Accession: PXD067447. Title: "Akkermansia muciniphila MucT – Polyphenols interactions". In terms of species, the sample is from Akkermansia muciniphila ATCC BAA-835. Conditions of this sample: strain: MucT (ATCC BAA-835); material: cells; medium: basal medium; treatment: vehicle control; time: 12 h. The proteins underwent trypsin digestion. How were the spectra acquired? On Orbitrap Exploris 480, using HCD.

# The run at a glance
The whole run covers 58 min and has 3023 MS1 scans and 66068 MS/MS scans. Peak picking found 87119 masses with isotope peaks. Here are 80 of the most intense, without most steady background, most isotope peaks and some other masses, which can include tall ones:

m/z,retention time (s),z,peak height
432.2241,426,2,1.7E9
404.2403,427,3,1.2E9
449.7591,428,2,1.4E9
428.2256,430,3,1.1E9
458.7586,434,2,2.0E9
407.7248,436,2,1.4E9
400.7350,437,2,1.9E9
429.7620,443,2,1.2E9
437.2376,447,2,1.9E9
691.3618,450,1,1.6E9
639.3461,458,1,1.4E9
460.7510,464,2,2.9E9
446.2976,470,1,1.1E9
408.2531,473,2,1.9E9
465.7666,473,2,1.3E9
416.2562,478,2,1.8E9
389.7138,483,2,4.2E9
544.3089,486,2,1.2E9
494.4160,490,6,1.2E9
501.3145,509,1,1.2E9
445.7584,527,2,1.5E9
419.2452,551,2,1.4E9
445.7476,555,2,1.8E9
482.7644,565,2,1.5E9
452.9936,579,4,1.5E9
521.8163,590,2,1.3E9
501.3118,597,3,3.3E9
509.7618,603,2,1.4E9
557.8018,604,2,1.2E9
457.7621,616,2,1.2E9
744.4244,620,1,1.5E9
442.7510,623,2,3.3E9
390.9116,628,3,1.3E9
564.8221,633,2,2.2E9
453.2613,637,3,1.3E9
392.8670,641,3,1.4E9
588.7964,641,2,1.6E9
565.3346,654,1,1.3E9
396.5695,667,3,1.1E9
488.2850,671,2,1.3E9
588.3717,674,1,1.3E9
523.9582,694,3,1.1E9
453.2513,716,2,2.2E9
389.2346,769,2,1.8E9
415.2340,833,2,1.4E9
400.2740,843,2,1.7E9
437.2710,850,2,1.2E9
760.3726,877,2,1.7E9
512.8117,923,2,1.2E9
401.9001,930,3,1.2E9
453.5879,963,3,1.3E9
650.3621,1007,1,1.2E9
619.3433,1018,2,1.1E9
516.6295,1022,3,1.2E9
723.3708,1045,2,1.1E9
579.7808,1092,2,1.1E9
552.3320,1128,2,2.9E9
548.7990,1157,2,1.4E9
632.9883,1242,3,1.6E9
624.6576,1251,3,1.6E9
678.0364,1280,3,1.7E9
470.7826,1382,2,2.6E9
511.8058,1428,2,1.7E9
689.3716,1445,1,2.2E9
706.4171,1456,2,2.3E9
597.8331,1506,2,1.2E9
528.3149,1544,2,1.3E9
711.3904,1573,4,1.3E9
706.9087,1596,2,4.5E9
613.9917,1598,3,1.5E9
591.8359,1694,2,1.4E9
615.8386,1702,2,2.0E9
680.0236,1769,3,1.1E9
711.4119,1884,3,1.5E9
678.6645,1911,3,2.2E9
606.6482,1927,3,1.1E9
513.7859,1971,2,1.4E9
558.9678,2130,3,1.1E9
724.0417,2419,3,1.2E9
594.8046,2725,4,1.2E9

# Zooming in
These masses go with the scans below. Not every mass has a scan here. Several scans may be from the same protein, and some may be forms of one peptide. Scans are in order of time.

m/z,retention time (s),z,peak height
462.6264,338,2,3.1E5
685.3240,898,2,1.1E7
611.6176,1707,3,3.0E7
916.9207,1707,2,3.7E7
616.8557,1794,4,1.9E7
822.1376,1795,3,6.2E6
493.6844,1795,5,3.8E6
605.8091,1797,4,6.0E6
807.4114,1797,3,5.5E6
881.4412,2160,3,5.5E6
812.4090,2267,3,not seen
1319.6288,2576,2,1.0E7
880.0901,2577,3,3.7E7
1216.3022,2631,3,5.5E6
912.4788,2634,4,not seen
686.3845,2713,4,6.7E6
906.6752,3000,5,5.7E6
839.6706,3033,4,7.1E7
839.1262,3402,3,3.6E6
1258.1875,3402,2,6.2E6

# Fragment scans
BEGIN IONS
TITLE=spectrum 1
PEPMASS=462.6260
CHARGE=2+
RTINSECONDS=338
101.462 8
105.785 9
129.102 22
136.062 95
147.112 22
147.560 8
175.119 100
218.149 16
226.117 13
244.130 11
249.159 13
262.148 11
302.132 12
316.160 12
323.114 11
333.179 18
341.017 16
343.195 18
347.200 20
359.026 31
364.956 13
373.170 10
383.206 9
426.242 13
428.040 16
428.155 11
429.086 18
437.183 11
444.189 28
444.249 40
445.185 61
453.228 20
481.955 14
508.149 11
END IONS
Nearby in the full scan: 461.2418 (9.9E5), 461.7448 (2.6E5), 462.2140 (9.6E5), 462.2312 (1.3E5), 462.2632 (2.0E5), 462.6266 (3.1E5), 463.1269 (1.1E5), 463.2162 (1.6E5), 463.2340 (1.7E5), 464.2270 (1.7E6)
Best hit: not identified

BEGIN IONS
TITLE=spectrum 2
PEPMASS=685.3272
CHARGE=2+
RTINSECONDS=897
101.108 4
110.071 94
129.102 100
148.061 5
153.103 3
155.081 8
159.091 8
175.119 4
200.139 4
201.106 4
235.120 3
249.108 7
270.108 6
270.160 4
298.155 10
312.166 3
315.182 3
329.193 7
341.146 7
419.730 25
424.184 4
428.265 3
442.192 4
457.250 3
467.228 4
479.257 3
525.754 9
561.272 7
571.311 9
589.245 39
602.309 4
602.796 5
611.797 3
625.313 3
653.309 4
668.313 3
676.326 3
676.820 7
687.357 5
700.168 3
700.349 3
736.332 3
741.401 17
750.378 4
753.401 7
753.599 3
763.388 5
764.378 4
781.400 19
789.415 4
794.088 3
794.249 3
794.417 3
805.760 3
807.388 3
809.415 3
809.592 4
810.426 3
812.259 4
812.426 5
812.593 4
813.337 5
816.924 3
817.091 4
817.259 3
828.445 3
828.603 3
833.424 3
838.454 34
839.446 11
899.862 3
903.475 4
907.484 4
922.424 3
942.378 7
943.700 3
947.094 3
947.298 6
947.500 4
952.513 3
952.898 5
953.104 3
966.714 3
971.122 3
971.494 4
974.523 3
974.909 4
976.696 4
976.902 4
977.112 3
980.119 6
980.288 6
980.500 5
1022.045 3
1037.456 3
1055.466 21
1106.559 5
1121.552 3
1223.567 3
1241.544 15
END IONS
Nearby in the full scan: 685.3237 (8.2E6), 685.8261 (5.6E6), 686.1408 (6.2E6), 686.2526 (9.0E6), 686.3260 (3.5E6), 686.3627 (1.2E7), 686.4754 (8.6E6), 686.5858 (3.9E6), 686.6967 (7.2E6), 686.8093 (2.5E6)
Best hit: KWLESHPGDATE
Certainty: almost certain, 99%
Labelled peaks: 101.11 [a1]; 110.07 [imm(H)]; 148.06 [y1]; 159.09 [imm(W)]; 249.11 [y2]; 270.11 [internal PGD]; 298.16 [b2-NH3]; 315.18 [b2]; 341.15 [internal PGDA]; 428.27 [b3]; 442.19 [internal PGDAT]; 467.23 [internal LESH]; 525.75 [b9^2]; 561.27 [b10^2]; 589.25 [y6]; 602.80 [b11-H2O^2]; 611.80 [b11^2]; 753.40 [a6]; 763.39 [b6-H2O]; 764.38 [b6-NH3]; 781.40 [b6]; 813.34 [y8]; 942.38 [y9]; 1037.46 [y10-H2O]; 1055.47 [y10]; 1241.54 [y11]

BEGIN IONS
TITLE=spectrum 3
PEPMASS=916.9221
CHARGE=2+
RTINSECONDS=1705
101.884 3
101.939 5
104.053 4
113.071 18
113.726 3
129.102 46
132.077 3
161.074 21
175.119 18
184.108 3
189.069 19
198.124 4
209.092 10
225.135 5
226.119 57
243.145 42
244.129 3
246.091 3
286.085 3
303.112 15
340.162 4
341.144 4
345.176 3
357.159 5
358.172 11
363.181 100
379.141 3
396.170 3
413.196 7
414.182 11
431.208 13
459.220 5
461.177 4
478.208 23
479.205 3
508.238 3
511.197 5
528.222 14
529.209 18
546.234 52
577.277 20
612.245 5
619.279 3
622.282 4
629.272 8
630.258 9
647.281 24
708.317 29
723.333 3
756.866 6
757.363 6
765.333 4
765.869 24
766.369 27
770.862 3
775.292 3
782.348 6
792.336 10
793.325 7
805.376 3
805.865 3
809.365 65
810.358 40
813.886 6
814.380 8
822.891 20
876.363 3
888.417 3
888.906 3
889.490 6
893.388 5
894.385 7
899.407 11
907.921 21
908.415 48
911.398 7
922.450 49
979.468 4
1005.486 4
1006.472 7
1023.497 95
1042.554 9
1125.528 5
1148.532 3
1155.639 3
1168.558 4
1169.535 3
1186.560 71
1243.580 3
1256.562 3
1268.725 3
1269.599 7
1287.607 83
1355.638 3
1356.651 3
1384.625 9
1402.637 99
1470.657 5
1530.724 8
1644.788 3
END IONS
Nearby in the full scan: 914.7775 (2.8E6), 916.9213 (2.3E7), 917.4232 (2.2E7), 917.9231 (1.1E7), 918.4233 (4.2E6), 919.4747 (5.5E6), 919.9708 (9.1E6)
Best hit: GMNKDTYTLTMVDGMR
Certainty: almost certain, 99%
Labelled peaks: 104.05 [imm(M)]; 161.07 [a2]; 175.12 [y1]; 189.07 [b2]; 243.15 [internal NK]; 244.13 [internal KD]; 246.09 [internal MN]; 286.09 [b3-NH3]; 303.11 [b3]; 345.18 [internal KDT]; 358.17 [internal NKD]; 363.18 [y3]; 413.20 [b4-H2O]; 414.18 [b4-NH3]; 431.21 [b4]; 459.22 [internal NKDT]; 461.18 [y4-NH3]; 478.21 [y4]; 508.24 [internal KDTY]; 528.22 [b5-H2O]; 529.21 [b5-NH3]; 546.23 [b5]; 577.28 [y5]; 629.27 [b6-H2O]; 630.26 [b6-NH3]; 647.28 [b6]; 708.32 [y6]; 756.87 [y13-H2O^2]; 757.36 [y13-H2O^2 iso1]; 765.87 [y13^2]; 766.37 [y13^2 iso1]; 792.34 [b7-H2O]; 793.33 [b7-NH3]; 809.37 [y7]; 813.89 [y14-H2O^2]; 814.38 [y14-NH3^2]; 822.89 [y14^2]; 888.42 [y15^2]; 893.39 [b8-H2O]; 907.92 [p-H2O^2]; 908.42 [p-NH3^2]; 911.40 [b8]; 922.45 [y8]; 1005.49 [y9-H2O]; 1006.47 [b9-H2O]; 1023.50 [y9]; 1125.53 [b10]; 1168.56 [y10-H2O]; 1169.54 [y10-NH3]; 1186.56 [y10]; 1256.56 [b11]; 1269.60 [y11-H2O]; 1287.61 [y11]; 1355.64 [b12]; 1356.65 [b12 iso1]; 1384.63 [y12-H2O]; 1402.64 [y12]; 1470.66 [b13]; 1530.72 [y13]

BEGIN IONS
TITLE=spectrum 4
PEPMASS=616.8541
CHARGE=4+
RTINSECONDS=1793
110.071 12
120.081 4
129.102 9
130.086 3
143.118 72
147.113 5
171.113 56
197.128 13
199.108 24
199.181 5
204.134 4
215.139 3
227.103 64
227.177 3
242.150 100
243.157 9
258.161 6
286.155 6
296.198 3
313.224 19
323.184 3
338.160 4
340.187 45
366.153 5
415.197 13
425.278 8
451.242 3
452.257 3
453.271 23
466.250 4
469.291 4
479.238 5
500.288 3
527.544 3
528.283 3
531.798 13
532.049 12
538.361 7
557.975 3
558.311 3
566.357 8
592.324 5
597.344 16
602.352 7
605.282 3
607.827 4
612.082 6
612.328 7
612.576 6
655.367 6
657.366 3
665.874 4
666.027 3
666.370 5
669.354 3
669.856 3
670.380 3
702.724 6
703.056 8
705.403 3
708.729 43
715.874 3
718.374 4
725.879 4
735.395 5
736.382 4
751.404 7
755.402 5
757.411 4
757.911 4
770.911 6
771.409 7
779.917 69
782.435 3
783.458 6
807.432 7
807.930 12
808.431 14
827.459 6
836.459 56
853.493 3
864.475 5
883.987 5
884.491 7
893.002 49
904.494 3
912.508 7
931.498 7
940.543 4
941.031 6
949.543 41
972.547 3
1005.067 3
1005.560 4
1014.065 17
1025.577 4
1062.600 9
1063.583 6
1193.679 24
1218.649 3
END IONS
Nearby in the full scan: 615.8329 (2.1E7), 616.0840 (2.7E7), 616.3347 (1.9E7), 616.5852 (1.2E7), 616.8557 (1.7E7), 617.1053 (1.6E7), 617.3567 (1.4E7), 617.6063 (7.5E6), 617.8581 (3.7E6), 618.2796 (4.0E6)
Best hit: GLAVPEILLGGNHPAIEKWKHGK
Certainty: almost certain, 99%
Labelled peaks: 110.07 [imm(H)]; 129.10 [y1-H2O]; 130.09 [y1-NH3]; 143.12 [a2]; 147.11 [y1]; 171.11 [b2]; 197.13 [internal VP]; 199.11 [internal PE-CO]; 199.18 [internal IL-CO]; 204.13 [y2]; 227.10 [internal PE]; 227.18 [internal IL]; 242.15 [b3]; 323.18 [y3-H2O]; 340.19 [internal PEI]; 366.15 [internal GGNH]; 452.26 [y4-NH3]; 453.27 [internal PEIL]; 469.29 [y4]; 557.98 [y15^3]; 558.31 [y15^3 iso1]; 566.36 [internal PEILL]; 597.34 [y10^2]; 655.37 [y5]; 657.37 [y11-NH3^2]; 665.87 [y11^2]; 666.37 [y11^2 iso1]; 708.73 [b20^3]; 751.40 [y13^2]; 770.91 [y14-H2O^2]; 771.41 [y14-NH3^2]; 779.92 [y14^2]; 783.46 [y6]; 827.46 [y15-H2O^2]; 836.46 [y15^2]; 883.99 [y16-H2O^2]; 884.49 [y16-NH3^2]; 893.00 [y16^2]; 912.51 [y7]; 940.54 [y17-H2O^2]; 941.03 [y17-NH3^2]; 949.54 [y17^2]; 1005.07 [y18-H2O^2]; 1005.56 [y18-NH3^2]; 1014.07 [y18^2]; 1062.60 [b20^2]; 1193.68 [y10]

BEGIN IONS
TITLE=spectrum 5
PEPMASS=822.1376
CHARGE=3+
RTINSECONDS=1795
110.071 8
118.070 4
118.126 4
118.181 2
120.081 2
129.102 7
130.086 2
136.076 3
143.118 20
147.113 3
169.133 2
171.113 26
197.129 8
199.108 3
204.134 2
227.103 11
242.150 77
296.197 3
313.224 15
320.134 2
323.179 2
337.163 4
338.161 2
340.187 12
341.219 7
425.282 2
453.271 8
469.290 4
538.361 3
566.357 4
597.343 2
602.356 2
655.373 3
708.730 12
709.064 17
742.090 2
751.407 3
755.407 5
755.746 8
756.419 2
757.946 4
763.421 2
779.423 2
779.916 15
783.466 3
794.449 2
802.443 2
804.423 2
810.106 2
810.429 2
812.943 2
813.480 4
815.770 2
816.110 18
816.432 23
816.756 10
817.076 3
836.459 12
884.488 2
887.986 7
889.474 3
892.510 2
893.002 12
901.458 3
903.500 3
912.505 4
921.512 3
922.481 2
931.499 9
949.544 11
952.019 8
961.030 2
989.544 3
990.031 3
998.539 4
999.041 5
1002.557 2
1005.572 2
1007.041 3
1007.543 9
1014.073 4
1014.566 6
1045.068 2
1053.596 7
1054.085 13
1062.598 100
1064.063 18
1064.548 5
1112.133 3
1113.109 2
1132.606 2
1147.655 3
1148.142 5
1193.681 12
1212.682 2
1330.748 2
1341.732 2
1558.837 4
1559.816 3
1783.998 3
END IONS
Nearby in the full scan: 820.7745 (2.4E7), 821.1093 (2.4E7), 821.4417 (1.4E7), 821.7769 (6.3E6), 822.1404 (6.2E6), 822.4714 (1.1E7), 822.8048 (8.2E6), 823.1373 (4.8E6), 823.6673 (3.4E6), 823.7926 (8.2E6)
Same neutral mass as scan 4, in a different charge state and at about the same time. The peaks in common include that scan's y10, y10^2, y13^2, y14^2, y15^2, y16^2, y17^2 and y18^2.
Best hit: GLAVPEILLGGNHPAIEKWKHGK
Certainty: almost certain, 99%
Labelled peaks: 110.07 [imm(H)]; 129.10 [y1-H2O]; 130.09 [y1-NH3]; 143.12 [a2]; 147.11 [y1]; 169.13 [internal VP-CO]; 171.11 [b2]; 197.13 [internal VP]; 199.11 [internal PE-CO]; 204.13 [y2]; 227.10 [internal PE]; 242.15 [b3]; 313.22 [a4]; 340.19 [internal PEI]; 341.22 [b4]; 453.27 [internal PEIL]; 469.29 [y4]; 566.36 [internal PEILL]; 597.34 [y10^2]; 655.37 [y5]; 751.41 [y13^2]; 779.92 [y14^2]; 783.47 [y6]; 836.46 [y15^2]; 884.49 [y16-NH3^2]; 893.00 [y16^2]; 912.51 [y7]; 949.54 [y17^2]; 989.54 [b19-H2O^2]; 990.03 [b19-NH3^2]; 1014.07 [y18^2]; 1014.57 [y18^2 iso1]; 1053.60 [b20-H2O^2]; 1054.09 [b20-NH3^2]; 1062.60 [b20^2]; 1112.13 [y20^2]; 1147.66 [y21^2]; 1193.68 [y10]; 1330.75 [y11]; 1558.84 [y14]

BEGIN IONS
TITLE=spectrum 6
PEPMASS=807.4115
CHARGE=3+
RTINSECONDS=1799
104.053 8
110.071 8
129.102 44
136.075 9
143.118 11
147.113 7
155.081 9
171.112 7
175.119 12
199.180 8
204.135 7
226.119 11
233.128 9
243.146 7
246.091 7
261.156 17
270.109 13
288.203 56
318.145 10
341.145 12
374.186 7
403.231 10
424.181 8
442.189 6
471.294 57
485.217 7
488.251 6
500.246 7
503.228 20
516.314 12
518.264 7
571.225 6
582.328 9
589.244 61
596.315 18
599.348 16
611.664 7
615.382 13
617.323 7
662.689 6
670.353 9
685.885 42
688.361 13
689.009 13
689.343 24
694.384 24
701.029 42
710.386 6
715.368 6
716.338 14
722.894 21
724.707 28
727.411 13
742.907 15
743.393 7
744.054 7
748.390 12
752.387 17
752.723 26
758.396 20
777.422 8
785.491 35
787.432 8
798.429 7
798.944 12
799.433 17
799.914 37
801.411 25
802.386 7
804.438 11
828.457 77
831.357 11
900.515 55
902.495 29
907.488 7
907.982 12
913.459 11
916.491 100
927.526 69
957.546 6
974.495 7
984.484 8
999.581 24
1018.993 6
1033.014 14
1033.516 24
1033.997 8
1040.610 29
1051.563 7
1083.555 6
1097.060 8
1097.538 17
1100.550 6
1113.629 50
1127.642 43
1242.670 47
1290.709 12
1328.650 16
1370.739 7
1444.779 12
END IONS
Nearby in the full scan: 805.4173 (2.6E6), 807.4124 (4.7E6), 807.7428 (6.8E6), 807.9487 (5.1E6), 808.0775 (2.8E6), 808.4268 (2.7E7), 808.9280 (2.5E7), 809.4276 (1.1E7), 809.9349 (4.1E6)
Best hit: LNRPDLWRKWLESHPGDATE
Certainty: highly likely, 90%
Labelled peaks: 110.07 [imm(H)]; 571.23 [y6-H2O]; 589.24 [y6]; 596.32 [b5]; 801.41 [p-H2O^3]; 804.44 [b12^2]; 907.49 [b14-H2O^2]; 907.98 [b14-NH3^2]; 916.49 [b14^2]; 1018.99 [y17^2]; 1051.56 [b8]; 1097.06 [y18^2]
Looks chimeric with: AVGPYSLVTQQPLGGK (2+), giving 147.11 [y1]; 171.11 [b2]; 204.14 [y2]; 261.16 [y3]; 471.29 [y5]; 488.25 [b5]; 599.35 [y6]; 688.36 [b7]; 727.41 [y7]; 787.43 [b8]; 828.46 [y8]; 927.53 [y9]; 1040.61 [y10]; 1127.64 [y11]; 1290.71 [y12]; 1444.78 [y14]

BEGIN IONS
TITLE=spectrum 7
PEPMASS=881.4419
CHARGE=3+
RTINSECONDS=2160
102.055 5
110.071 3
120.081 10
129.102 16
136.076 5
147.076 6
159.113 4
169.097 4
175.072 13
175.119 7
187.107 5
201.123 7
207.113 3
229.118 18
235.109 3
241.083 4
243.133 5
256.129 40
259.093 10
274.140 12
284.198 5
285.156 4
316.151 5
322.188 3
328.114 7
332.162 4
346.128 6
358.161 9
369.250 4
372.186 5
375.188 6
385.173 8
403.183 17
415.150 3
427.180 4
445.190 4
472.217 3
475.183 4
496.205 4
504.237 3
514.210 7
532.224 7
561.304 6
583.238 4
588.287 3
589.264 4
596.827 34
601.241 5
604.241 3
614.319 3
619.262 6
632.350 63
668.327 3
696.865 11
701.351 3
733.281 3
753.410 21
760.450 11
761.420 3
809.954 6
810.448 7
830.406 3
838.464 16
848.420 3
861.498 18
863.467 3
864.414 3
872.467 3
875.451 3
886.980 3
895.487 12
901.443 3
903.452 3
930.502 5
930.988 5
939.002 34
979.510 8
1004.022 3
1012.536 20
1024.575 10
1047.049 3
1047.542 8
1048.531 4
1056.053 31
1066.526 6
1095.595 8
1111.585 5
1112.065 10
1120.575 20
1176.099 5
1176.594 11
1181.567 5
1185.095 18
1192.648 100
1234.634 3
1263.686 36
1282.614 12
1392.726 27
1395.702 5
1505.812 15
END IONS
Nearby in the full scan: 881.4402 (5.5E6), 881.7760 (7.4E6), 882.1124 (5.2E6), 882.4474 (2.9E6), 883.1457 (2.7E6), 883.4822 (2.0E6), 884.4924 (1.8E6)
Best hit: SSVEESFSNGLLEAPAYTKPNVFR
Certainty: almost certain, 99%
Labelled peaks: 102.06 [imm(E)]; 120.08 [imm(F)]; 136.08 [imm(Y)]; 147.08 [a2]; 159.11 [internal SV-CO]; 169.10 [internal AP]; 175.07 [b2]; 175.12 [y1]; 187.11 [internal SV]; 201.12 [internal VE-CO]; 207.11 [internal SF-CO]; 229.12 [internal VE]; 235.11 [internal SF]; 241.08 [internal EE-H2O]; 243.13 [internal LE]; 256.13 [b3-H2O]; 259.09 [internal EE]; 274.14 [b3]; 284.20 [internal GLL]; 285.16 [internal NGL]; 316.15 [internal SVE]; 322.19 [y2]; 328.11 [internal EES-H2O]; 332.16 [internal PAY]; 346.13 [internal EES]; 358.16 [internal VEE]; 372.19 [internal SNGL]; 375.19 [a4]; 385.17 [b4-H2O]; 403.18 [b4]; 445.19 [internal SVEE]; 514.21 [b5-H2O]; 532.22 [b5]; 561.30 [internal PAYTK]; 596.83 [y10^2]; 601.24 [b6-H2O]; 619.26 [b6]; 632.35 [y5]; 696.87 [y12^2]; 753.41 [y13^2]; 760.45 [y6]; 809.95 [y14^2]; 838.46 [y15^2]; 861.50 [y7]; 886.98 [y16-NH3^2]; 895.49 [y16^2]; 939.00 [y17^2]; 1004.02 [y18-NH3^2]; 1012.54 [y18^2]; 1047.05 [y19-H2O^2]; 1047.54 [y19-NH3^2]; 1056.05 [y19^2]; 1095.60 [y9]; 1112.07 [y20-NH3^2]; 1120.58 [y20^2]; 1176.10 [y21-H2O^2]; 1176.59 [y21-H2O^2 iso1]; 1185.10 [y21^2]; 1192.65 [y10]; 1234.63 [y22^2]; 1263.69 [y11]; 1392.73 [y12]; 1505.81 [y13]

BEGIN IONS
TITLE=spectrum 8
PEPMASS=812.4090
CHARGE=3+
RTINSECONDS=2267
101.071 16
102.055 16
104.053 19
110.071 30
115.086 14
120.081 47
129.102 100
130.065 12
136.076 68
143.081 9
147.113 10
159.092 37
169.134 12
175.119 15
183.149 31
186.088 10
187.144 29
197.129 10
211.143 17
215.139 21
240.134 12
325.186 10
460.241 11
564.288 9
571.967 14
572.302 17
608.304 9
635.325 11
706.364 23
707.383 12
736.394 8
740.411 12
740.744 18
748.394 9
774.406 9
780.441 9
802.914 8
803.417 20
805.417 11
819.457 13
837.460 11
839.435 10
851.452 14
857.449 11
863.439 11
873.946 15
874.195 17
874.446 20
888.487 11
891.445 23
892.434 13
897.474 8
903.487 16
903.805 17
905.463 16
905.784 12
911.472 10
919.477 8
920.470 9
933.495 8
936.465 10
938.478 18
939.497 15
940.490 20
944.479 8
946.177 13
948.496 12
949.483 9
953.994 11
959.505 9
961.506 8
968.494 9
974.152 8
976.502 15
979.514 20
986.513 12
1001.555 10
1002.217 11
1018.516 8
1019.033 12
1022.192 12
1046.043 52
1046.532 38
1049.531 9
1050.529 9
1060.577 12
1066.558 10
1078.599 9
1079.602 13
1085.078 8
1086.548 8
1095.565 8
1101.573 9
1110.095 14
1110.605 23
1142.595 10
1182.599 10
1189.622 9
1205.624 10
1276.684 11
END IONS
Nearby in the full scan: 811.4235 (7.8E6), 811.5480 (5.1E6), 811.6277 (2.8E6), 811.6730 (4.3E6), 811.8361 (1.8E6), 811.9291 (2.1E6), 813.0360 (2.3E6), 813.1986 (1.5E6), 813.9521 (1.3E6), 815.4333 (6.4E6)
Best hit: no confident match

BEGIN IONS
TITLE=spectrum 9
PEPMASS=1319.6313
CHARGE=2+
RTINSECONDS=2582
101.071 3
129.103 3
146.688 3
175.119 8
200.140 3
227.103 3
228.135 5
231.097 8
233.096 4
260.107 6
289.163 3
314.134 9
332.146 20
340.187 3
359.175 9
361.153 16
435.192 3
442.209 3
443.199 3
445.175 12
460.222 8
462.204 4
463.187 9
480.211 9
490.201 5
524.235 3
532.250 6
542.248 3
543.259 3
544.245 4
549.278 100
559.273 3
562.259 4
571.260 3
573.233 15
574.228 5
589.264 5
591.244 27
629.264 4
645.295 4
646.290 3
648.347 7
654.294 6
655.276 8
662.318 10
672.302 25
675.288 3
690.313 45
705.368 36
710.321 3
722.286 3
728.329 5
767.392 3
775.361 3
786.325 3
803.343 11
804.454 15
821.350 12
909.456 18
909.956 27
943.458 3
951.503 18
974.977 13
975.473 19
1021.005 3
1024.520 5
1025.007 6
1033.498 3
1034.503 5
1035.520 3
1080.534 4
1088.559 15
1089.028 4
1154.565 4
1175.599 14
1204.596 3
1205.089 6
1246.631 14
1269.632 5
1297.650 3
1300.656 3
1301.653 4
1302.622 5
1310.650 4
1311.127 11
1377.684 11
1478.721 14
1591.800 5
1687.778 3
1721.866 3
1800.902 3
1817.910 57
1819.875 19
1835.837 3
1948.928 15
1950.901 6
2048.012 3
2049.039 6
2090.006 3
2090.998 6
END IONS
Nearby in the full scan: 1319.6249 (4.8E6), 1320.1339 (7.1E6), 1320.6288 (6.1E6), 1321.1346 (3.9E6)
Best hit: TETMQVMPELTMASHFVGVPYNR
Certainty: almost certain, 99%
Labelled peaks: 101.07 [imm(Q)]; 175.12 [y1]; 200.14 [internal QV-CO]; 227.10 [internal PE]; 228.14 [internal QV]; 231.10 [b2]; 233.10 [internal TM]; 260.11 [internal MQ]; 289.16 [y2]; 314.13 [b3-H2O]; 332.15 [b3]; 340.19 [internal PEL]; 359.18 [internal MQV]; 361.15 [internal TMQ]; 435.19 [y3-NH3]; 445.18 [b4-H2O]; 460.22 [internal TMQV]; 463.19 [b4]; 532.25 [y4-NH3]; 549.28 [y4]; 573.23 [b5-H2O]; 591.24 [b5]; 648.35 [y5]; 662.32 [a6]; 672.30 [b6-H2O]; 690.31 [b6]; 705.37 [y6]; 803.34 [b7-H2O]; 821.35 [b7]; 909.46 [y16^2]; 909.96 [y16^2 iso1]; 951.50 [y8]; 974.98 [y17^2]; 975.47 [y17^2 iso1]; 1024.52 [y18^2]; 1088.56 [y9]; 1175.60 [y10]; 1204.60 [y21^2]; 1205.09 [y21^2 iso1]; 1246.63 [y11]; 1311.13 [p-NH3^2]; 1377.68 [y12]; 1478.72 [y13]; 1591.80 [y14]; 1817.91 [y16]; 1948.93 [y17]; 2048.01 [y18]; 2090.01 [b19]; 2091.00 [b19 iso1]

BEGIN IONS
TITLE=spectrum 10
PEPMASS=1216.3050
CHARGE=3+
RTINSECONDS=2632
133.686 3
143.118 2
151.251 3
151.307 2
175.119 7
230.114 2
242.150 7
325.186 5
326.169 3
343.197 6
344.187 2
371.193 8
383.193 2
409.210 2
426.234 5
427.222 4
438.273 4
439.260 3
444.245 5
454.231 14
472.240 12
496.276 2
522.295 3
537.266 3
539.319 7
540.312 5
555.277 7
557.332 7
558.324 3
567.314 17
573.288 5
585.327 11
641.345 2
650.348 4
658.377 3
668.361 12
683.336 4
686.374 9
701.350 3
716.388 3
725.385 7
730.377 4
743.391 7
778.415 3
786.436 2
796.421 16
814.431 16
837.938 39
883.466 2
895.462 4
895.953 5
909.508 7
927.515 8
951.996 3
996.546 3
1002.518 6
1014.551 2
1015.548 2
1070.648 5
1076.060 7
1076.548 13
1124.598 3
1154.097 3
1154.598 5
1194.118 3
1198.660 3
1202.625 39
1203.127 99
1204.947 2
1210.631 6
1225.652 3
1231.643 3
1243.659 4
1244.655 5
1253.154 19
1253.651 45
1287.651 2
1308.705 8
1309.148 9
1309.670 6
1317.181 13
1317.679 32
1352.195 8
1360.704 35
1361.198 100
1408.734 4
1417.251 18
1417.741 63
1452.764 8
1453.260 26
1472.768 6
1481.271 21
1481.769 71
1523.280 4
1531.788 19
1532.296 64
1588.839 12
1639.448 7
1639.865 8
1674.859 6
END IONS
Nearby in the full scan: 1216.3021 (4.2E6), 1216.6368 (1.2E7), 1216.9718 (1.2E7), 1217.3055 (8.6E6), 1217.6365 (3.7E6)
Best hit: AGIETLTGALSQTPGVFTLDGGGTWQRGSVSNTVIR
Certainty: almost certain, 99%
Labelled peaks: 175.12 [y1]; 230.11 [internal TGA]; 242.15 [b3]; 343.20 [a4]; 371.19 [b4]; 444.25 [a5]; 454.23 [b5-H2O]; 472.24 [b5]; 557.33 [a6]; 567.31 [b6-H2O]; 585.33 [b6]; 658.38 [a7]; 668.36 [b7-H2O]; 686.37 [b7]; 725.39 [b8-H2O]; 743.39 [b8]; 786.44 [a9]; 796.42 [b9-H2O]; 814.43 [b9]; 837.94 [y16^2]; 895.46 [y17^2]; 909.51 [b10-H2O]; 927.52 [b10]; 952.00 [y18^2]; 996.55 [b11-H2O]; 1002.52 [y19^2]; 1014.55 [b11]; 1015.55 [b11 iso1]; 1076.06 [y20^2]; 1124.60 [b12-H2O]; 1154.10 [y22^2]; 1154.60 [y22^2 iso1]; 1194.12 [y23-NH3^2]; 1198.66 [y11-H2O]; 1202.63 [y23^2]; 1203.13 [y23^2 iso1]; 1210.63 [p-NH3^3]; 1225.65 [b13-H2O]; 1243.66 [b13]; 1244.66 [y24-NH3^2]; 1253.15 [y24^2]; 1253.65 [y24^2 iso1]; 1317.18 [y25^2]; 1317.68 [y25^2 iso1]; 1352.20 [y26-NH3^2]; 1360.70 [y26^2]; 1361.20 [y26^2 iso1]; 1408.73 [y27-NH3^2]; 1417.25 [y27^2]; 1452.76 [y28^2]; 1472.77 [y29-NH3^2]; 1481.27 [y29^2]; 1481.77 [y29^2 iso1]; 1523.28 [b31^2]; 1531.79 [y30^2]; 1532.30 [y30^2 iso1]; 1674.86 [y16]

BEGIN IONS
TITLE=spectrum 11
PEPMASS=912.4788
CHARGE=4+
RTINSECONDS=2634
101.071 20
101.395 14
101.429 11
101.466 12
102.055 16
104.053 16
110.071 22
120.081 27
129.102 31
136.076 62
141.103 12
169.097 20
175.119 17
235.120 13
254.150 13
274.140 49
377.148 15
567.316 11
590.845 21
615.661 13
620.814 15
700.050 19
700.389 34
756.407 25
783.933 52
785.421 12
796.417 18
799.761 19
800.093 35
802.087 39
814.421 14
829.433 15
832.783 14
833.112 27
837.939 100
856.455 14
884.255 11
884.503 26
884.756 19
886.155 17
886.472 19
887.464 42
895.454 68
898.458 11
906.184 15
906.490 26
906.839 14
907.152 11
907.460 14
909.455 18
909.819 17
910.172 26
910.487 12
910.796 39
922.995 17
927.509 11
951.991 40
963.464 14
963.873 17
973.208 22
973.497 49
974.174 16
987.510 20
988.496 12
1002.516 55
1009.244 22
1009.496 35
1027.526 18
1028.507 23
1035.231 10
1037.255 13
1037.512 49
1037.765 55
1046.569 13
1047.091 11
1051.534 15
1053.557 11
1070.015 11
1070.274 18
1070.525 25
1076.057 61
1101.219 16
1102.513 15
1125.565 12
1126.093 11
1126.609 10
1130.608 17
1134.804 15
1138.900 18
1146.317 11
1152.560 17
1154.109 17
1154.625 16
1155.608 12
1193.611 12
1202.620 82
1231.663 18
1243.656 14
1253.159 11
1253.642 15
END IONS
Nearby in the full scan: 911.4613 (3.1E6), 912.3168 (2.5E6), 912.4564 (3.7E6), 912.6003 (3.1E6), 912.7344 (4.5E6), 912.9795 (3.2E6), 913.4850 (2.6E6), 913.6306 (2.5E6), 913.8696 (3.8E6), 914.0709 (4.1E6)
The same neutral mass as scan 10, in a different charge state and at about the same time. The peaks in common include scan 10's y16^2, y17^2, y18^2, y19^2, y20^2, y22^2, y23^2 and y24^2.
Best hit: AGIETLTGALSQTPGVFTLDGGGTWQRGSVSNTVIR
Certainty: highly likely, 90%
Labelled peaks: 101.07 [a2]; 102.06 [imm(E)]; 120.08 [imm(F)]; 175.12 [y1]; 254.15 [internal PGV]; 274.14 [internal SVS]; 567.32 [b6-H2O]; 796.42 [b9-H2O]; 802.09 [y23^3]; 814.42 [b9]; 829.43 [y16-NH3^2]; 837.94 [y16^2]; 895.45 [y17^2]; 907.46 [y26^3]; 927.51 [b10]; 951.99 [y18^2]; 1002.52 [y19^2]; 1076.06 [y20^2]; 1125.57 [y21^2]; 1154.11 [y22^2]; 1193.61 [y23-H2O^2]; 1202.62 [y23^2]; 1243.66 [b13]; 1253.16 [y24^2]

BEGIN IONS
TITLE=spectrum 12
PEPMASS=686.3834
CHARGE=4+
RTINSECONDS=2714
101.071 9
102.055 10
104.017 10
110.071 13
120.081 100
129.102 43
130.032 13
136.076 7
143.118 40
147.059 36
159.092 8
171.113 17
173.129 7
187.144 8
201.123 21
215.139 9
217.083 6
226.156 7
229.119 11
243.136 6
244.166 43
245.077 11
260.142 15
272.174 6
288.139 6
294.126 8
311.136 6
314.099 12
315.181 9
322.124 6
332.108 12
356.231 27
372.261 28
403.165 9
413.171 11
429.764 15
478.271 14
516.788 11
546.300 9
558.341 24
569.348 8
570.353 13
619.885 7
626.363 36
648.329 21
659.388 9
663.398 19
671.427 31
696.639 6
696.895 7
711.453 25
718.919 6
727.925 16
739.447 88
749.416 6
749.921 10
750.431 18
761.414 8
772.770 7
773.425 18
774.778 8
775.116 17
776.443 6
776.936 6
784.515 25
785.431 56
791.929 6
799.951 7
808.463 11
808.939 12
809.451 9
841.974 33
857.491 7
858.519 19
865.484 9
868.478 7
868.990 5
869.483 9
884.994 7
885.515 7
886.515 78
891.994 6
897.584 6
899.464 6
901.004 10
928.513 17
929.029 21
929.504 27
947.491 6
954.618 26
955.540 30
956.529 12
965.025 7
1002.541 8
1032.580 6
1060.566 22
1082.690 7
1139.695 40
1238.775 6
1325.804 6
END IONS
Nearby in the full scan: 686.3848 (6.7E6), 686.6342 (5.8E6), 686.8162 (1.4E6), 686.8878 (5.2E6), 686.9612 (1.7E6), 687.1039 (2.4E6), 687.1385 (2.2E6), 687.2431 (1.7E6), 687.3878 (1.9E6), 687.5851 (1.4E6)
Best hit: no confident match

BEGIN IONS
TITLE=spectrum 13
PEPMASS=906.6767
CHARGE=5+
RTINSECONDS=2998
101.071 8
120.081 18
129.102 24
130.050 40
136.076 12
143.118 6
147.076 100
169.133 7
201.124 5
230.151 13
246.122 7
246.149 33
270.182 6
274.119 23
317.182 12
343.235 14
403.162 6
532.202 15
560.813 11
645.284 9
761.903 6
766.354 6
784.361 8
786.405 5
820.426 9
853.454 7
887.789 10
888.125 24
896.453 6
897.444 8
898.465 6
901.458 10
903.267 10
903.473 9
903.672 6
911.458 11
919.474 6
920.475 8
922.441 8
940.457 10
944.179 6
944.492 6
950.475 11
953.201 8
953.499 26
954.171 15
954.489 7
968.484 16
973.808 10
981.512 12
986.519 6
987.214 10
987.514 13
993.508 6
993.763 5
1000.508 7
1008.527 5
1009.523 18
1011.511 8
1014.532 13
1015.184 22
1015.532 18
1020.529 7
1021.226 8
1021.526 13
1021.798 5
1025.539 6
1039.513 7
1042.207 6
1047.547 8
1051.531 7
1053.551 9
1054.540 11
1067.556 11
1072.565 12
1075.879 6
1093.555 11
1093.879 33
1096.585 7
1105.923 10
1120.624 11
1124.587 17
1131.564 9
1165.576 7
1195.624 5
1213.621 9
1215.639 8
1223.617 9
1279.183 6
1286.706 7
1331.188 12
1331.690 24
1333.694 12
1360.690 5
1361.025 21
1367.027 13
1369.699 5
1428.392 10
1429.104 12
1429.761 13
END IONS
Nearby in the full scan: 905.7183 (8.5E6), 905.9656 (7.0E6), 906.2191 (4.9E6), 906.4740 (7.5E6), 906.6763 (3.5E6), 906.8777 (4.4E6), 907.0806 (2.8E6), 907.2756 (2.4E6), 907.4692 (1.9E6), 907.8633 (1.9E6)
Best hit: no reliable match

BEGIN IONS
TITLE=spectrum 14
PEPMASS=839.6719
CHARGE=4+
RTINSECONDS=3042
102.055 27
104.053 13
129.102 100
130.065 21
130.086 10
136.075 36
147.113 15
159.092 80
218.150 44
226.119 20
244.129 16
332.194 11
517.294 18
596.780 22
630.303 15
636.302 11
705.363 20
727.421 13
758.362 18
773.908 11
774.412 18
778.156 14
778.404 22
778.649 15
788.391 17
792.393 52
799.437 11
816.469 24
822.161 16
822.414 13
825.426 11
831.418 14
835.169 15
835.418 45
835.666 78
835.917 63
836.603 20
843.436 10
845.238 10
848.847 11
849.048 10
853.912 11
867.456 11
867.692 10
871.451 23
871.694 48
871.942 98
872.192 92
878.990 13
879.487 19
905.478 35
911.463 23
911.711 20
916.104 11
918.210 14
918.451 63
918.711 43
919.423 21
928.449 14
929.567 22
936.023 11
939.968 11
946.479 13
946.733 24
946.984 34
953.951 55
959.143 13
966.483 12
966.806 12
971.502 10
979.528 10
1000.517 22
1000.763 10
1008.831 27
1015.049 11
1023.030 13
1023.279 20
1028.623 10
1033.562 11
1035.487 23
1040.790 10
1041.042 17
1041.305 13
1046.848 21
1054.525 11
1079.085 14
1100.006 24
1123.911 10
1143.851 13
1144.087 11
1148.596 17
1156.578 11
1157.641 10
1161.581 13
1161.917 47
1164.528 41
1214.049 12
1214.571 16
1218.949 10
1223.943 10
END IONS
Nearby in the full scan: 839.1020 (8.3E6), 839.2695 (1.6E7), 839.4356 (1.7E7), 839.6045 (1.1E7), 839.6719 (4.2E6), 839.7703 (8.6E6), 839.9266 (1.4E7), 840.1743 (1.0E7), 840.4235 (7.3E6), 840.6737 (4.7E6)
Best hit: unassigned

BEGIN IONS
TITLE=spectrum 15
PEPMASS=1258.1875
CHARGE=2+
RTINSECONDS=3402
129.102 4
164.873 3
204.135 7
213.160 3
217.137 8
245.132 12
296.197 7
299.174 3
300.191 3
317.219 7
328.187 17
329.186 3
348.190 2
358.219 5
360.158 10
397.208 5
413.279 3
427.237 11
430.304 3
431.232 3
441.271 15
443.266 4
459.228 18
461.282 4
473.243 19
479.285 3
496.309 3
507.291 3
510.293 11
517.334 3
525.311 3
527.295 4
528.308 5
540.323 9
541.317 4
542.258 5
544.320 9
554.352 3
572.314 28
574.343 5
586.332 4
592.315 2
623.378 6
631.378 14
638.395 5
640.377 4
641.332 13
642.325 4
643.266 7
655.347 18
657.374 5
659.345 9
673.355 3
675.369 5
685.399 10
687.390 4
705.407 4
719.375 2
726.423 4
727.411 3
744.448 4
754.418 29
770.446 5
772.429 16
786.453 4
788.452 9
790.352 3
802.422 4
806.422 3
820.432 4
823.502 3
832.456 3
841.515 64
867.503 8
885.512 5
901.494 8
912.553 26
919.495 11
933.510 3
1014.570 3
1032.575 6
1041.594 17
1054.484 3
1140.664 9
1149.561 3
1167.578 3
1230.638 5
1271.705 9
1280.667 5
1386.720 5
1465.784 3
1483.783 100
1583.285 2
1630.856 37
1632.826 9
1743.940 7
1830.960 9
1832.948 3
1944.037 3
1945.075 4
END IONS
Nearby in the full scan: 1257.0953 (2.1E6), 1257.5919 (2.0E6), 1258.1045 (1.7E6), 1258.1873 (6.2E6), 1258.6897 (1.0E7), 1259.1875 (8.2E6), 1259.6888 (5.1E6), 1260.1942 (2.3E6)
Best hit: LMIDVLSLFPDMVEAPLGGSILGK
Certainty: almost certain, 99%
Labelled peaks: 129.10 [y1-H2O]; 204.14 [y2]; 213.16 [internal VL]; 217.14 [a2]; 245.13 [b2]; 300.19 [y3-NH3]; 317.22 [y3]; 328.19 [internal IDV]; 348.19 [internal SLF]; 358.22 [b3]; 360.16 [internal MID]; 397.21 [internal VEAP]; 413.28 [y4-NH3]; 430.30 [y4]; 441.27 [internal IDVL]; 459.23 [internal MIDV]; 473.24 [b4]; 517.33 [y5]; 544.32 [a5]; 572.31 [b5]; 631.38 [y7]; 685.40 [b6]; 754.42 [b7-H2O]; 772.43 [b7]; 823.50 [y9-H2O]; 841.52 [y9]; 867.50 [b8-H2O]; 885.51 [b8]; 912.55 [y10]; 1014.57 [b9-H2O]; 1032.58 [b9]; 1041.59 [y11]; 1140.66 [y12]; 1271.71 [y13]; 1386.72 [y14]; 1465.78 [y15-H2O]; 1483.78 [y15]; 1630.86 [y16]; 1743.94 [y17]; 1830.96 [y18]; 1944.04 [y19]

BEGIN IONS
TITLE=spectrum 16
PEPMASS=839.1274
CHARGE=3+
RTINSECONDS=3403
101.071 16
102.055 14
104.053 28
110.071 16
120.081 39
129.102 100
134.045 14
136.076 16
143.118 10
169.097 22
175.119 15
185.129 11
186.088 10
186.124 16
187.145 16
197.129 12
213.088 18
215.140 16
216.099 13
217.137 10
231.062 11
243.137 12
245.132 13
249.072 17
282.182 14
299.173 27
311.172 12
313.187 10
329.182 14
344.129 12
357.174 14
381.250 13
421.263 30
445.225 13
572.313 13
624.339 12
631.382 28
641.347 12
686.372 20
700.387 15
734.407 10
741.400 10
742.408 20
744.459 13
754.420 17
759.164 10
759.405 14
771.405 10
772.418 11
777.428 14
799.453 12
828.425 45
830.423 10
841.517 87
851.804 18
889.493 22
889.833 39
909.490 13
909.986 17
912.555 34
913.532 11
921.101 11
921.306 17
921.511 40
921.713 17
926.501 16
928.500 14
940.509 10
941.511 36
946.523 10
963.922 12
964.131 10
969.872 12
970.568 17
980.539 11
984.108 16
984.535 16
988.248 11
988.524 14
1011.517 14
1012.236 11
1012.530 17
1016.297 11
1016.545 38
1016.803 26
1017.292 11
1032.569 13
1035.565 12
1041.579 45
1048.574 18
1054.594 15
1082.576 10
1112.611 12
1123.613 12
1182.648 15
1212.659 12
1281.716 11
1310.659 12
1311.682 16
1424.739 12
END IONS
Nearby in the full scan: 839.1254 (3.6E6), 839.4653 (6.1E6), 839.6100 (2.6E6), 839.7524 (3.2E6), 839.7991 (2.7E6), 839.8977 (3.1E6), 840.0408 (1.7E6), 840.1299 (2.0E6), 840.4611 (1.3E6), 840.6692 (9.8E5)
Same neutral mass as scan 15, at another charge and at about the same time. Recurring here: scan 15's b2, b5, b7, b9, y7, y9, y10 and y11.
Best hit: LMIDVLSLFPDMVEAPLGGSILGK
Certainty: highly likely, 90%
Labelled peaks: 102.06 [imm(E)]; 104.05 [imm(M)]; 120.08 [imm(F)]; 129.10 [y1-H2O]; 186.12 [y2-H2O]; 217.14 [a2]; 245.13 [b2]; 282.18 [internal APL]; 344.13 [internal PDM]; 421.26 [y9^2]; 572.31 [b5]; 631.38 [y7]; 742.41 [y15^2]; 744.46 [y8]; 754.42 [b7-H2O]; 772.42 [b7]; 841.52 [y9]; 912.56 [y10]; 1032.57 [b9]; 1041.58 [y11]

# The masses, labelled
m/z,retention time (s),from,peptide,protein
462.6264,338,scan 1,unknown,-
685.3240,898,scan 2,KWLESHPGDATE,trmD
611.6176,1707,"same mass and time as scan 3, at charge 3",GMNKDTYTLTMVDGMR,TonB-dependent receptor (B2UM58)
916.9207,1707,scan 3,GMNKDTYTLTMVDGMR,TonB-dependent receptor (B2UM58)
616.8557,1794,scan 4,GLAVPEILLGGNHPAIEKWKHGK,trmD
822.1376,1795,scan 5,GLAVPEILLGGNHPAIEKWKHGK,trmD
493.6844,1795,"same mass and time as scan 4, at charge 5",GLAVPEILLGGNHPAIEKWKHGK,trmD
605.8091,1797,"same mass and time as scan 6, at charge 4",LNRPDLWRKWLESHPGDATE,trmD
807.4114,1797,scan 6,LNRPDLWRKWLESHPGDATE,trmD
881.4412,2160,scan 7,SSVEESFSNGLLEAPAYTKPNVFR,trmD
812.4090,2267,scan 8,unknown,-
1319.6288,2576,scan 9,TETMQVMPELTMASHFVGVPYNR,TonB-dependent receptor (B2UM58)
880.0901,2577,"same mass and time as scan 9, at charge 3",TETMQVMPELTMASHFVGVPYNR,TonB-dependent receptor (B2UM58)
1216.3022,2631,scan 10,AGIETLTGALSQTPGVFTLDGGGTWQRGSVSNTVIR,TonB-dependent receptor (B2UM58)
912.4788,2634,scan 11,AGIETLTGALSQTPGVFTLDGGGTWQRGSVSNTVIR,TonB-dependent receptor (B2UM58)
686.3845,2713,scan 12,unknown,-
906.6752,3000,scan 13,unknown,-
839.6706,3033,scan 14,unknown,-
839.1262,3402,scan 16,LMIDVLSLFPDMVEAPLGGSILGK,trmD
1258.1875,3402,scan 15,LMIDVLSLFPDMVEAPLGGSILGK,trmD

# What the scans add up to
- Scans 2, 4, 5, 6, 7, 15 and 16: 5 peptides of tRNA (guanine-N(1)-)-methyltransferase (trmD, B2UMD8). These scans cover residues 5-28, 167-213 and 220-239 of its 239 residues.
- Scans 3, 9, 10 and 11: 3 peptides of TonB-dependent receptor (Amuc_1684, B2UM58). These scans cover residues 41-63 and 79-130 of its 668 residues.